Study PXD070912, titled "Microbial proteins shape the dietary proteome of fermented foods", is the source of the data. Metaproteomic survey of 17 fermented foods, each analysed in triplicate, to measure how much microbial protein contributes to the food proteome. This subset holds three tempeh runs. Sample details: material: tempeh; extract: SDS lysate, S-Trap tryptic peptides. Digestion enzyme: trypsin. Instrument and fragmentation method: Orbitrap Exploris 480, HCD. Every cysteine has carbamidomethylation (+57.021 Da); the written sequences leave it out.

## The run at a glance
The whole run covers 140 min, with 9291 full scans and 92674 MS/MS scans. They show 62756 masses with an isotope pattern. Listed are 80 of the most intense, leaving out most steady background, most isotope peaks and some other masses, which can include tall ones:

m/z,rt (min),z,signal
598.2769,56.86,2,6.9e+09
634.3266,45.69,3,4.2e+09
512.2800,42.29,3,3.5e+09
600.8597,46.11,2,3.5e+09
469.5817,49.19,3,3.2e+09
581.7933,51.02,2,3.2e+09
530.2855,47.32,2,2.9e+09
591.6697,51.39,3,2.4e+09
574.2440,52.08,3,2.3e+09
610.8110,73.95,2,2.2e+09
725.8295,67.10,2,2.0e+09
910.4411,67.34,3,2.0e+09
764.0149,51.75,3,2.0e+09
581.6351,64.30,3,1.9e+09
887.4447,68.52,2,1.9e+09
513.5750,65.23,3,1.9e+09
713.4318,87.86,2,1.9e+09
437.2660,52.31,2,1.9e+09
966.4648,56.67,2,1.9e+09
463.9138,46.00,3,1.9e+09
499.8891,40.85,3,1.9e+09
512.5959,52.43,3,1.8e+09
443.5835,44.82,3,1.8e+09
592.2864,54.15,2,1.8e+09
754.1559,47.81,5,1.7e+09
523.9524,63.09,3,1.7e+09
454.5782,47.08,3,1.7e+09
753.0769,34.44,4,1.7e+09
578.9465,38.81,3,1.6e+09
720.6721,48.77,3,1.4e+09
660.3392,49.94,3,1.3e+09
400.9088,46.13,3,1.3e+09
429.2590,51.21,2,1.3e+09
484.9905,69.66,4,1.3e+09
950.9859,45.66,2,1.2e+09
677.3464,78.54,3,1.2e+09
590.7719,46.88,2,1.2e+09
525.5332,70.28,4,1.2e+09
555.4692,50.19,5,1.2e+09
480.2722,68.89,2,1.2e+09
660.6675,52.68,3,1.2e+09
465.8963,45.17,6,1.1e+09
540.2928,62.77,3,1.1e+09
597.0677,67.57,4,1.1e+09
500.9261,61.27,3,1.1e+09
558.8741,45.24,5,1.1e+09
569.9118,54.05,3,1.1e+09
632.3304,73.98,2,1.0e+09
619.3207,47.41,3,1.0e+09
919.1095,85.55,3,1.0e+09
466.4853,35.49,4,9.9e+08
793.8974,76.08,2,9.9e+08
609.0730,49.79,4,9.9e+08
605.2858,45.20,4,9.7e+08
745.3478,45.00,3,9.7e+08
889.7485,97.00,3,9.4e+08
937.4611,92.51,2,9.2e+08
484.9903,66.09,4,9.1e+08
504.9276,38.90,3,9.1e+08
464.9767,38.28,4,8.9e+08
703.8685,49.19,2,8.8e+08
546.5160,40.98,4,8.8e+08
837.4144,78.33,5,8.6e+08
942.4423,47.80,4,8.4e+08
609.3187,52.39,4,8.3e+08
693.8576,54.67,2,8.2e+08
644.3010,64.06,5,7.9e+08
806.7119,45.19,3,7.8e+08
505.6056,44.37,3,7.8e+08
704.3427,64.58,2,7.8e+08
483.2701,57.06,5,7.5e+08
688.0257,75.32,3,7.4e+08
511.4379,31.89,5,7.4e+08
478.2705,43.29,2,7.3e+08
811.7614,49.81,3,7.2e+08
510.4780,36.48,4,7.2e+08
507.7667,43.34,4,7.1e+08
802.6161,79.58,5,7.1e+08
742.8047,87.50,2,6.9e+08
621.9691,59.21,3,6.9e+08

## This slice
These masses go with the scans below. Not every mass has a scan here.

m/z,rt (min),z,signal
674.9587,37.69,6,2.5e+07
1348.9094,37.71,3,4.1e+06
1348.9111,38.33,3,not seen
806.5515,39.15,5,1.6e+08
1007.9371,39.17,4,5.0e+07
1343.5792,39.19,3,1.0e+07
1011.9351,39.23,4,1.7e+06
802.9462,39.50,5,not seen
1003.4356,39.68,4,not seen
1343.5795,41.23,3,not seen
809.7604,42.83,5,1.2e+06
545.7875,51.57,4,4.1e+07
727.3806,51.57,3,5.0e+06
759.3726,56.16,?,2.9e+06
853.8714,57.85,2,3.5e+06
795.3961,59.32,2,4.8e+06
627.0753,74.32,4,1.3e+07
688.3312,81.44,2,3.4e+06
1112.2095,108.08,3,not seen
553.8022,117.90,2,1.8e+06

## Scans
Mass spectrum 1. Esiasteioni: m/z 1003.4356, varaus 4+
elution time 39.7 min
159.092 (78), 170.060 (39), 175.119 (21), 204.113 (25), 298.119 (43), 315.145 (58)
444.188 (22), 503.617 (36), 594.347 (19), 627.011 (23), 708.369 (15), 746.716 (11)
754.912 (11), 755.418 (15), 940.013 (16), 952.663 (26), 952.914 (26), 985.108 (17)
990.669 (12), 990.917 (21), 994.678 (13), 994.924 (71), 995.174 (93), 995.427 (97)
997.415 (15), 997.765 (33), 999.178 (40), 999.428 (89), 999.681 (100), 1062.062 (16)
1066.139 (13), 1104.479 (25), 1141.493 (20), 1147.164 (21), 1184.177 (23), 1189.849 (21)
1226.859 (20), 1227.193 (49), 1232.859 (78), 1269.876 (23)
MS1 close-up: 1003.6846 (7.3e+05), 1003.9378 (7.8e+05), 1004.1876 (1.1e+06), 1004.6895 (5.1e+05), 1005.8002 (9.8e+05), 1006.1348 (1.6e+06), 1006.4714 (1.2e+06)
Identified fragments: none made
Best match: not identified

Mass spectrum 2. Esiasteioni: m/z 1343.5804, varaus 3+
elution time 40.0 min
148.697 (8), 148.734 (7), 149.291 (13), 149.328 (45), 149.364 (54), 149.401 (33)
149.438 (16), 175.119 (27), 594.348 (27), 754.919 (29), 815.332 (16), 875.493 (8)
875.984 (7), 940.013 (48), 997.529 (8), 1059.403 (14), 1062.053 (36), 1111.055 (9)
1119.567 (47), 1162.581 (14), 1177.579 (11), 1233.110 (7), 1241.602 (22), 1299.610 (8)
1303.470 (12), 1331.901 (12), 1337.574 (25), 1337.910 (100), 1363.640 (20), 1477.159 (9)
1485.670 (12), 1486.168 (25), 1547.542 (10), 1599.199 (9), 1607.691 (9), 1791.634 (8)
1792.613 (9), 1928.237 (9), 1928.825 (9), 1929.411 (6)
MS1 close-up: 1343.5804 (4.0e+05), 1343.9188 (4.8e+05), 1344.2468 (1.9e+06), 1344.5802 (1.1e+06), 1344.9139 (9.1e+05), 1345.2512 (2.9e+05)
Identified fragments: 175.119: y1; 594.348: y10++; 754.919: y13++; 815.332: b6; 875.493: y15++; 940.013: y16++; 997.529: y17++; 1059.403: b8; 1062.053: y18++; 1111.055: y19-NH3++; 1119.567: y19++; 1241.602: y21++; 1303.470: b10; 1337.574: parent-H2O+++; 1337.910: parent-NH3+++; 1363.640: y23++; 1477.159: y25-NH3++; 1485.670: y25++; 1486.168: y25++ isotope; 1547.542: b12; 1599.199: y27-NH3++; 1607.691: y27++; 1791.634: b14
Best match: WQEQQDEDEDEDEDDEDEQIPSHPPRRPSHGKR - 90%

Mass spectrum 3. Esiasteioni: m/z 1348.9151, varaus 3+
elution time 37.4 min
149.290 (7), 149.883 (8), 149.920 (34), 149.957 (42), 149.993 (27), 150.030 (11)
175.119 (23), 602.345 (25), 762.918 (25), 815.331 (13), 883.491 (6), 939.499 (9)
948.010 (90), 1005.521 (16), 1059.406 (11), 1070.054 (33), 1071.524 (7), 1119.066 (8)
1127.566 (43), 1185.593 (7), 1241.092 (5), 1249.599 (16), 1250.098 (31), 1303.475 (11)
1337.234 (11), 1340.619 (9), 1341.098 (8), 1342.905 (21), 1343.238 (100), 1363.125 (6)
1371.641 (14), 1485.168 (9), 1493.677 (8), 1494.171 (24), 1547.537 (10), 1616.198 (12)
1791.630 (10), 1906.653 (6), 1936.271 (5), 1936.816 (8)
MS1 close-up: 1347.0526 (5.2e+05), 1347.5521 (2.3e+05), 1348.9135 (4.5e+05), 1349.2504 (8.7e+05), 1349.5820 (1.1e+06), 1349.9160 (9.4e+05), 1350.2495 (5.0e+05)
Identified fragments: 175.119: y1; 602.345: y10++; 762.918: y13++; 815.331: b6; 883.491: y15++; 939.499: y16-NH3++; 948.010: y16++; 1005.521: y17++; 1059.406: b8; 1070.054: y18++; 1119.066: y19-NH3++; 1127.566: y19++; 1241.092: y21-NH3++; 1249.599: y21++; 1250.098: y21++ isotope; 1303.475: b10; 1342.905: parent-H2O+++; 1343.238: parent-NH3+++; 1363.125: y23-NH3++; 1371.641: y23++; 1485.168: y25-NH3++; 1493.677: y25++; 1494.171: y25++ isotope; 1547.537: b12; 1791.630: b14; 1906.653: b15
Best match: WQEQQDEDEDEDEDDEDEQIPSHP[Oxidation]PRRPSHGKR - 10% or WQEQQDEDEDEDEDDEDEQIPSHPP[Oxidation]RRPSHGKR - 10% or WQEQQDEDEDEDEDDEDEQIPSHPPRRP[Oxidation]SHGKR - 10% or WQEQQDEDEDEDEDDEDEQIPSHPPRRPSH[Oxidation]GKR - 5% or other - 65%
The fragments leave the site open.

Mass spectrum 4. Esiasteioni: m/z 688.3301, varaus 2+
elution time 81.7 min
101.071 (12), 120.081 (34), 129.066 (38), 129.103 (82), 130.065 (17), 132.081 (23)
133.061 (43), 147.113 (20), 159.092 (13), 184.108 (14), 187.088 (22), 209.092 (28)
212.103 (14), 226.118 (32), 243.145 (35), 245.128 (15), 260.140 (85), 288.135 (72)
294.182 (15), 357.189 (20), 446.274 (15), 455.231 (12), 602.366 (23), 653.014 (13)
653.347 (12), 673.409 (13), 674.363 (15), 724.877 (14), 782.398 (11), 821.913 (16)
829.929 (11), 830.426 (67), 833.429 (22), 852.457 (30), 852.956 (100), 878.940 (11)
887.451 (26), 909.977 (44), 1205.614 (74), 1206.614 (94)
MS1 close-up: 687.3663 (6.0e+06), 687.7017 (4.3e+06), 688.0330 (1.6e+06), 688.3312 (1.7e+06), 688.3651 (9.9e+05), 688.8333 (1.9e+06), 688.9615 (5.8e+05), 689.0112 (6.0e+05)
Identified fragments: 133.061: y1
Best match: TNDTPMIGTLAGAN - 50% or other - 50%

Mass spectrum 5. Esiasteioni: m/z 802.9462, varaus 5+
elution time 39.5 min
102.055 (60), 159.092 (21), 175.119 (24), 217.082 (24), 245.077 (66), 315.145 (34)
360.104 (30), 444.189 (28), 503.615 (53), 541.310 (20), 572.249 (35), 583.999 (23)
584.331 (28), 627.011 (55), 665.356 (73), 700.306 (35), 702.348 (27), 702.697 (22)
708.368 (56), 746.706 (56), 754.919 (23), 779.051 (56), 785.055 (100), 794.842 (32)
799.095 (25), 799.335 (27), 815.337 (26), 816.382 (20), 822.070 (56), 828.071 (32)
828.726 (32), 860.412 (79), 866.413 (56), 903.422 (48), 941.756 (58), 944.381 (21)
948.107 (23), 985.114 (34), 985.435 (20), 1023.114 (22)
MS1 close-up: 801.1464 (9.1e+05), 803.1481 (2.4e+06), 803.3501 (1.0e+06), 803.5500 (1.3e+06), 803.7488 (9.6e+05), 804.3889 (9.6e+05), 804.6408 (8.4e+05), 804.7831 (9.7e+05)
Identified fragments: 102.055: Imm-E; 159.092: Imm-W; 175.119: y1; 217.082: int DE-CO; 245.077: int DE; 315.145: b2; 360.104: int DED; 444.189: b3; 503.615: y13+++; 541.310: y14+++; 572.249: b4; 583.999: y15+++; 584.331: y5; 627.011: y16+++; 665.356: y17+++; 700.306: b5; 708.368: y18+++; 746.706: y19+++; 754.919: y13++; 785.055: y20+++; 799.335: parent-H2O^5; 815.337: b6; 828.071: y21+++; 866.413: y22+++; 941.756: y24+++; 944.381: b7; 1023.114: y26+++
Best match: WQEQQDEDED[Dehydrated]EDEDDEDEQIPSHPPRRPSHGKR - 10% or WQEQQDEDEDED[Dehydrated]EDDEDEQIPSHPPRRPSHGKR - 10% or WQEQQDEDEDEDED[Dehydrated]DEDEQIPSHPPRRPSHGKR - 10% or WQEQQDEDEDEDEDD[Dehydrated]EDEQIPSHPPRRPSHGKR - 10% or other - 60%
The fragments leave the site open.

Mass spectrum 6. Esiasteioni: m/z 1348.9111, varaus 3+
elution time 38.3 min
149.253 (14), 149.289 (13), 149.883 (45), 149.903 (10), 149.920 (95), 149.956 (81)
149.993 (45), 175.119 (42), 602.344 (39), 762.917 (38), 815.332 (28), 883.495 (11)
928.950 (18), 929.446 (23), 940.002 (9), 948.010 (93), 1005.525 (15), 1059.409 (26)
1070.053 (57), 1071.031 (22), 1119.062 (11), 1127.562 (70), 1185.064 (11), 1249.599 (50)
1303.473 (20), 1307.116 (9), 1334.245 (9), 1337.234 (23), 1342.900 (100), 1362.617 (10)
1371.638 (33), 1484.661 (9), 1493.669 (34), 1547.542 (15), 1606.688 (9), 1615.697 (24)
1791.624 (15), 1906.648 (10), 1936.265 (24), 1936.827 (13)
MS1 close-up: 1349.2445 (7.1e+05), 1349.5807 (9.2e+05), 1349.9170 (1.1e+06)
Identified fragments: 175.119: y1; 602.344: y10++; 762.917: y13++; 815.332: b6; 883.495: y15++; 948.010: y16++; 1005.525: y17++; 1059.409: b8; 1070.053: y18++; 1119.062: y19-NH3++; 1127.562: y19++; 1185.064: y20++; 1249.599: y21++; 1303.473: b10; 1307.116: y22++; 1342.900: parent-H2O+++; 1362.617: y23-H2O++; 1371.638: y23++; 1484.661: y25-H2O++; 1493.669: y25++; 1547.542: b12; 1606.688: y27-H2O++; 1615.697: y27++; 1791.624: b14; 1906.648: b15
Best match: WQEQQDEDEDEDEDDEDEQIPSHP[Oxidation]PRRPSHGKR - 10% or WQEQQDEDEDEDEDDEDEQIPSHPP[Oxidation]RRPSHGKR - 10% or WQEQQDEDEDEDEDDEDEQIPSHPPRRP[Oxidation]SHGKR - 10% or WQEQQDEDEDEDEDDEDEQIPSHPPRRPSH[Oxidation]GKR - 5% or other - 65%
The fragments leave the site open.

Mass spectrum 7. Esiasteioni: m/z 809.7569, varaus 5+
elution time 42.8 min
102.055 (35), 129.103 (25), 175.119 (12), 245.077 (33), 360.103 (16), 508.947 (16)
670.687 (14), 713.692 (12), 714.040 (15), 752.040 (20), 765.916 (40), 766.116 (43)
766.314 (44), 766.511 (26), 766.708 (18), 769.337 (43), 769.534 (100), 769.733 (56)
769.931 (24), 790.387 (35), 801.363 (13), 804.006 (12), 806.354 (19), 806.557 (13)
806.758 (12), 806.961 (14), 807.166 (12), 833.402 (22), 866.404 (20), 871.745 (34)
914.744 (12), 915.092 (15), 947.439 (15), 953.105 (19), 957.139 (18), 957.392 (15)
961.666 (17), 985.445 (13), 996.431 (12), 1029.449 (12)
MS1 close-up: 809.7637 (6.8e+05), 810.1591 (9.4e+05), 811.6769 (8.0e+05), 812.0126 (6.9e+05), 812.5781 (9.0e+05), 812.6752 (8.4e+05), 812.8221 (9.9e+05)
Identified fragments: none made
Best match: unassigned

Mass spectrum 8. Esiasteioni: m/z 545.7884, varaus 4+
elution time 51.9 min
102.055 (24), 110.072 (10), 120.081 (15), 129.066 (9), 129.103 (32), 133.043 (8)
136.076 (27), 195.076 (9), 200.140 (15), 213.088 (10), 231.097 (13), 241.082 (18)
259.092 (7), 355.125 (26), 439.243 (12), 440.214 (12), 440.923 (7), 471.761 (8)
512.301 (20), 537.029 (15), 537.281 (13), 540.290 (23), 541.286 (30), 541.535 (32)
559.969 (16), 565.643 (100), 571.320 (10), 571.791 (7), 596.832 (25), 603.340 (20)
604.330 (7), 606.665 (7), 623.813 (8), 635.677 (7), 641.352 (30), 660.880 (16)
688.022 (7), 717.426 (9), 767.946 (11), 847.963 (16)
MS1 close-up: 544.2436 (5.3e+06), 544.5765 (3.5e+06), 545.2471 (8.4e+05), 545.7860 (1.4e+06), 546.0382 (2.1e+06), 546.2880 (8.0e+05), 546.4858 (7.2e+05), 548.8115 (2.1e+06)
Identified fragments: 102.055: a1; 110.072: Imm-H; 133.043: Imm-C(cam); 231.097: a2; 241.082: b2-H2O; 259.092: b2; 355.125: b3-H2O; 440.923: y11+++; 471.761: y8++; 512.301: y13+++; 540.290: y9++; 541.286: parent-H2O++++; 541.535: parent-NH3++++; 565.643: y14+++; 596.832: y10++; 603.340: y15+++; 641.352: y16+++; 660.880: y11++; 717.426: y12++; 767.946: y13++; 847.963: y14++
Best match: EENICTLKLHENIARPSR - 99%

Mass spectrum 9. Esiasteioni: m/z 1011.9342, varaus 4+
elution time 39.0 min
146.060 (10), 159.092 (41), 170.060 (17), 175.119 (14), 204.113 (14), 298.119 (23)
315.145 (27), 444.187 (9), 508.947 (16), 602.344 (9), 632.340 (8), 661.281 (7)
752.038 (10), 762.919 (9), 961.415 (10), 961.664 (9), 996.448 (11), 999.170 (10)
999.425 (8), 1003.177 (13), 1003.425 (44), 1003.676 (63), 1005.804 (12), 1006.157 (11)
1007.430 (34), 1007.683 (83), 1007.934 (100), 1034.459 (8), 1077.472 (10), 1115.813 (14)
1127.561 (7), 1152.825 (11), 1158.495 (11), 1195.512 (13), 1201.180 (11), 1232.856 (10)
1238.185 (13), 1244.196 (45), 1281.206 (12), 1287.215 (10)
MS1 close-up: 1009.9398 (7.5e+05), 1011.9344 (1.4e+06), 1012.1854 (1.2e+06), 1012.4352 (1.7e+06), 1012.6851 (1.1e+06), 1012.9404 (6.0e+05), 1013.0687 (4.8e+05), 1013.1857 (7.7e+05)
Identified fragments: 159.092: Imm-W; 175.119: y1; 298.119: b2-NH3; 315.145: b2; 444.187: b3; 508.947: y13+++; 602.344: y10++; 632.340: y16+++; 752.038: y19+++; 762.919: y13++; 1007.430: parent-H2O++++; 1007.683: parent-NH3++++; 1007.934: parent-NH3++++ isotope; 1034.459: y26+++; 1077.472: y27+++; 1115.813: y28+++; 1127.561: y19++; 1158.495: y29+++; 1201.180: y30+++; 1244.196: y31+++
Best match: WQEQQDEDEDEDEDDEDEQIPSHP[Oxidation]PRRPSHGKR - 10% or WQEQQDEDEDEDEDDEDEQIPSHPP[Oxidation]RRPSHGKR - 10% or WQEQQDEDEDEDEDDEDEQIPSHPPRRP[Oxidation]SHGKR - 10% or WQEQQDEDEDEDEDDEDEQIPSHPPRRPSH[Oxidation]GKR - 5% or other - 65%
The fragments leave the site open.

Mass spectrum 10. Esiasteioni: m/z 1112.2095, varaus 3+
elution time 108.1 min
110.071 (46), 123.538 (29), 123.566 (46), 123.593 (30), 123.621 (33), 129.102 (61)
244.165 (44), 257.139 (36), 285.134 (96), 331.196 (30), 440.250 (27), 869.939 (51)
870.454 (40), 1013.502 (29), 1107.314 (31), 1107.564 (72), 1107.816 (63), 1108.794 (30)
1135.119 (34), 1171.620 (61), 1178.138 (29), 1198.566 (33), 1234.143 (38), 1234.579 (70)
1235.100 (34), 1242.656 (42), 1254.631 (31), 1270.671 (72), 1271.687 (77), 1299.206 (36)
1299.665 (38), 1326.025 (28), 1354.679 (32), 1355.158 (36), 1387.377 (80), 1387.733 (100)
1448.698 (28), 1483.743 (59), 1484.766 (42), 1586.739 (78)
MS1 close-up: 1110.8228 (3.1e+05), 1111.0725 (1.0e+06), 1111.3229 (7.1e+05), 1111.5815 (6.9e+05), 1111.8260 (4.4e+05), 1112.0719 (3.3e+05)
Identified fragments: 129.102: y1-H2O; 1171.620: y11; 1270.671: y12; 1484.766: y14
Best match: TVDSCIITDEASQADGSVN[Deamidated]VVDDSPLLEAAIK at M+1 - 30% or TVDSCIITDEASQADGSVNVVDDSPLLEAAIK at M+2 - 25% or other - 45%
A deamidated peptide is hard to tell from a heavier isotope of the unmodified one.

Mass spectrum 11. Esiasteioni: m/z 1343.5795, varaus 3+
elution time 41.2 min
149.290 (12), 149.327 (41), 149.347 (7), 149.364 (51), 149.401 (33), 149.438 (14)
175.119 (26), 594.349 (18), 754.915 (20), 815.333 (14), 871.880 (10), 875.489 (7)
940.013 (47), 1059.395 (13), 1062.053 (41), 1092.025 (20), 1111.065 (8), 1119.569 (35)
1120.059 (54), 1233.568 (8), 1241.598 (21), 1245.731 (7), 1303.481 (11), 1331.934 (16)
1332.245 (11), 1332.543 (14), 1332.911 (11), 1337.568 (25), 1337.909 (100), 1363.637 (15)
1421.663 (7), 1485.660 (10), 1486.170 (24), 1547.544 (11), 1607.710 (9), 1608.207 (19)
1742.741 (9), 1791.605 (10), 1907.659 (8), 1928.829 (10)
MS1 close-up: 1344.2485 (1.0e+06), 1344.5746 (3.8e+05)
Same precursor as scan 2. The peaks in common include scan 2's y15++, y16++, y18++, y19++, y21++, y23++, y25++ and y27++.
Identified fragments: 175.119: y1; 594.349: y10++; 754.915: y13++; 815.333: b6; 875.489: y15++; 940.013: y16++; 1059.395: b8; 1062.053: y18++; 1111.065: y19-NH3++; 1119.569: y19++; 1241.598: y21++; 1303.481: b10; 1337.568: parent-H2O+++; 1337.909: parent-NH3+++; 1363.637: y23++; 1485.660: y25++; 1486.170: y25++ isotope; 1547.544: b12; 1607.710: y27++; 1608.207: y27++ isotope; 1791.605: b14
Best match: WQEQQDEDEDEDEDDEDEQIPSHPPRRPSHGKR - 90%

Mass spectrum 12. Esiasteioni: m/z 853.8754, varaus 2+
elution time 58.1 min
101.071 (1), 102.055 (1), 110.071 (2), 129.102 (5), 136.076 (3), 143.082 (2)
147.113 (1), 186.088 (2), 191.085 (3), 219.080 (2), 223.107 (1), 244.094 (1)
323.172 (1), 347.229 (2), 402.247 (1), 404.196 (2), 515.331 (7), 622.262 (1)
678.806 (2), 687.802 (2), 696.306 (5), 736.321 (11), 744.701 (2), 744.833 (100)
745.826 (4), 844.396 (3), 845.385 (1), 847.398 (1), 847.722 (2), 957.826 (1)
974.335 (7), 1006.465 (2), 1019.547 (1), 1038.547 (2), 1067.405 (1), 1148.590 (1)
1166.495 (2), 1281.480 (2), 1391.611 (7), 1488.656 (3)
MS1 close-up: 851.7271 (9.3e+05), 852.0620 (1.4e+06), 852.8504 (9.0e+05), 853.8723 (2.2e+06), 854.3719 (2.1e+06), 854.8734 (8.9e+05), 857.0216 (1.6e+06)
Identified fragments: 101.071: Imm-Q; 102.055: Imm-E; 191.085: a2; 219.080: b2; 323.172: int PPQ; 402.247: y3; 515.331: y4; 696.306: y11++; 736.321: y12-NH3++; 744.833: y12++; 1006.465: y8; 1166.495: y9; 1391.611: y11; 1488.656: y12
Best match: SMPPQCSCEDIRLN - 90%

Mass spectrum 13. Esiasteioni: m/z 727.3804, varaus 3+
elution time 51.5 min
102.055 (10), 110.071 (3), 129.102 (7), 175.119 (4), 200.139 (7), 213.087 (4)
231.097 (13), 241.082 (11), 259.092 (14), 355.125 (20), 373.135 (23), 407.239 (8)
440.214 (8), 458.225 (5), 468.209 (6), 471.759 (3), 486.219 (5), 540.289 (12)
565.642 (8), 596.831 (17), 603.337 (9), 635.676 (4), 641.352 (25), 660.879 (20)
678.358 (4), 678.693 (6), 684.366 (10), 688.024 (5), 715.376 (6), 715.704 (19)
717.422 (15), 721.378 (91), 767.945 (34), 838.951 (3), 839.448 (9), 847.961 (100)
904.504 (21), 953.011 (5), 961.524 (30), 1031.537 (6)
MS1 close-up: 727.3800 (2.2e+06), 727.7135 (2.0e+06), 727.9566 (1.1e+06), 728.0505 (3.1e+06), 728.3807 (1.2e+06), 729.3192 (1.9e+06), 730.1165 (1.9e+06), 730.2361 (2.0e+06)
Same neutral mass as scan 8, at another charge and at about the same time. Recurring here: that scan's y9++, y10++, y11++, y12++, y13++, y14++, y15+++ and y16+++.
Identified fragments: 102.055: a1; 110.071: Imm-H; 175.119: y1; 231.097: a2; 241.082: b2-H2O; 259.092: b2; 355.125: b3-H2O; 373.135: b3; 407.239: y7++; 458.225: a4; 468.209: b4-H2O; 471.759: y8++; 486.219: b4; 540.289: y9++; 596.831: y10++; 603.337: y15+++; 641.352: y16+++; 660.879: y11++; 684.366: y17+++; 717.422: y12++; 721.378: parent-H2O+++; 767.945: y13++; 838.951: y14-H2O++; 839.448: y14-NH3++; 847.961: y14++; 904.504: y15++; 953.011: y16-NH3++; 961.524: y16++
Best match: EENICTLKLHENIARPSR - 99%

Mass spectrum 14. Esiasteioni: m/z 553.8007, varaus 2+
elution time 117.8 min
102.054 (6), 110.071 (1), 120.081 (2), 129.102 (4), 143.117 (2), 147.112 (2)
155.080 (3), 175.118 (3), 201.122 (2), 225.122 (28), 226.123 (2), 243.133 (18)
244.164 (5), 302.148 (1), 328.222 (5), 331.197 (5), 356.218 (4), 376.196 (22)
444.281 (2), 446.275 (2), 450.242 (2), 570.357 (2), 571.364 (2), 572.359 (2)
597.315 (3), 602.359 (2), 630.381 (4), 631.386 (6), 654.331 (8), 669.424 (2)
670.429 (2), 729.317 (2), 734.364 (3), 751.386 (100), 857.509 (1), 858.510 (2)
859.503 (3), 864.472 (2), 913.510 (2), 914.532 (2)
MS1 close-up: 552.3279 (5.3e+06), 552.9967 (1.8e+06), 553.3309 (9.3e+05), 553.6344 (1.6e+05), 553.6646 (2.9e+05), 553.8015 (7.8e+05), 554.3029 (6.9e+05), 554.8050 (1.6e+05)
Identified fragments: 102.054: a1; 120.081: Imm-F; 155.080: int PG; 175.118: y1; 225.122: b2-H2O; 243.133: b2; 302.148: int PGF; 328.222: a3; 356.218: b3; 376.196: y7++; 450.242: y4; 597.315: y5; 654.331: y6; 734.364: y7-NH3; 751.386: y7; 864.472: y8
Best match: [Acetyl]-SLIPGFFGAR - 90%
Looks chimeric with: KQIVTVEGGLSVISPK, 3+, precursor 552.33. Ions: 147.112: y1; 244.164: y2; 331.197: y3; 444.281: y4; 570.357: b5; 630.381: y6; 669.424: b6; 857.509: y9

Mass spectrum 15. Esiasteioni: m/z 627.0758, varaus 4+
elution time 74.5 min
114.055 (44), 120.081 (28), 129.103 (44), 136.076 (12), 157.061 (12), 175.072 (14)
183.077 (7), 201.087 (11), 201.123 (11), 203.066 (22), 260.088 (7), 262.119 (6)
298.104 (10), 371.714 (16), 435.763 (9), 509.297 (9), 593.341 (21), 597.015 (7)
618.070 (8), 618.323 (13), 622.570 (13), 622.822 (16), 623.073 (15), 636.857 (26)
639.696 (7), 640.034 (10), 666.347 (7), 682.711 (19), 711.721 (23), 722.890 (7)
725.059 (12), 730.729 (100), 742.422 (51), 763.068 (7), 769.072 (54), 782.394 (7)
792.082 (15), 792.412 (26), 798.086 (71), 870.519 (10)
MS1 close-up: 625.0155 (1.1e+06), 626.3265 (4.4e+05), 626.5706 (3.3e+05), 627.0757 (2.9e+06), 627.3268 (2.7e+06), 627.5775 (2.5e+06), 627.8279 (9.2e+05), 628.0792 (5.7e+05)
Identified fragments: none made
Best match: unknown

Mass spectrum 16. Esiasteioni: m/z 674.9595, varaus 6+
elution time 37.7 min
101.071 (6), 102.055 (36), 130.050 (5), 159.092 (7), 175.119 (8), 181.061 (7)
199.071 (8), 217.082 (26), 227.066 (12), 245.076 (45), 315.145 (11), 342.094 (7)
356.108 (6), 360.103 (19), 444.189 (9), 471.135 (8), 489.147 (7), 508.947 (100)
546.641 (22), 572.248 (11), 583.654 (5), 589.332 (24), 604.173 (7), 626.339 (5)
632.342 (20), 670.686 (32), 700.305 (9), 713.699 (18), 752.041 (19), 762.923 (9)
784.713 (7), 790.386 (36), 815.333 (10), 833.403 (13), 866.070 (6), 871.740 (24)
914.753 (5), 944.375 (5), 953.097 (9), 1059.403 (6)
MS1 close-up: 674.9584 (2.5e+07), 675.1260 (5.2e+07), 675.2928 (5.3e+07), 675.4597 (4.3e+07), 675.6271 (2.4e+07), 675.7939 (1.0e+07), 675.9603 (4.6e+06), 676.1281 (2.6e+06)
Identified fragments: 101.071: Imm-Q; 102.055: Imm-E; 159.092: Imm-W; 175.119: y1; 217.082: int DE-CO; 227.066: int DE-H2O; 245.076: int DE; 315.145: b2; 342.094: int DED-H2O; 360.103: int DED; 444.189: b3; 489.147: int DEDE; 508.947: y13+++; 546.641: y14+++; 572.248: b4; 589.332: y15+++; 632.342: y16+++; 670.686: y17+++; 700.305: b5; 713.699: y18+++; 752.041: y19+++; 762.923: y13++; 790.386: y20+++; 815.333: b6; 833.403: y21+++; 871.740: y22+++; 914.753: y23+++; 944.375: b7; 953.097: y24+++; 1059.403: b8
Best match: WQEQQDEDEDEDEDDEDEQIPSHP[Oxidation]PRRPSHGKR - 15% or WQEQQDEDEDEDEDDEDEQIPSHPP[Oxidation]RRPSHGKR - 15% or WQEQQDEDEDEDEDDEDEQIPSHPPRRP[Oxidation]SHGKR - 15% or WQEQQDEDEDEDEDDEDEQIP[Oxidation]SHPPRRPSHGKR - 15% or other - 40%
The fragments leave the site open.

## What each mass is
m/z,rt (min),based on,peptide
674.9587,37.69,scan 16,WQEQQDEDEDEDEDDEDEQIPSHP[Oxidation]PRRPSHGKR (only a guess)
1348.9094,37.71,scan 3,WQEQQDEDEDEDEDDEDEQIPSHP[Oxidation]PRRPSHGKR (only a guess)
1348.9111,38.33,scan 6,WQEQQDEDEDEDEDDEDEQIPSHP[Oxidation]PRRPSHGKR (only a guess)
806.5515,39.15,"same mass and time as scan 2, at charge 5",WQEQQDEDEDEDEDDEDEQIPSHPPRRPSHGKR
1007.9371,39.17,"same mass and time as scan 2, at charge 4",WQEQQDEDEDEDEDDEDEQIPSHPPRRPSHGKR
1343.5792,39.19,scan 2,WQEQQDEDEDEDEDDEDEQIPSHPPRRPSHGKR
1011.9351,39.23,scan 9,WQEQQDEDEDEDEDDEDEQIPSHP[Oxidation]PRRPSHGKR (only a guess)
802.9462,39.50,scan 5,WQEQQDEDED[Dehydrated]EDEDDEDEQIPSHPPRRPSHGKR (only a guess)
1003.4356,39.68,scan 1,unlabelled
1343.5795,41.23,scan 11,WQEQQDEDEDEDEDDEDEQIPSHPPRRPSHGKR
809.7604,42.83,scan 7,unlabelled
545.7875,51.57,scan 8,EENICTLKLHENIARPSR
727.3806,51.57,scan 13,EENICTLKLHENIARPSR
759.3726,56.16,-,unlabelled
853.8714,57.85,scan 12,SMPPQCSCEDIRLN
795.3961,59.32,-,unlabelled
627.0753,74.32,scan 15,unlabelled
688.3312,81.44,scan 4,TNDTPMIGTLAGAN (uncertain)
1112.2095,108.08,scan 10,TVDSCIITDEASQADGSVN[Deamidated]VVDDSPLLEAAIK at M+1 (only a guess)
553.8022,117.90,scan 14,[Acetyl]-SLIPGFFGAR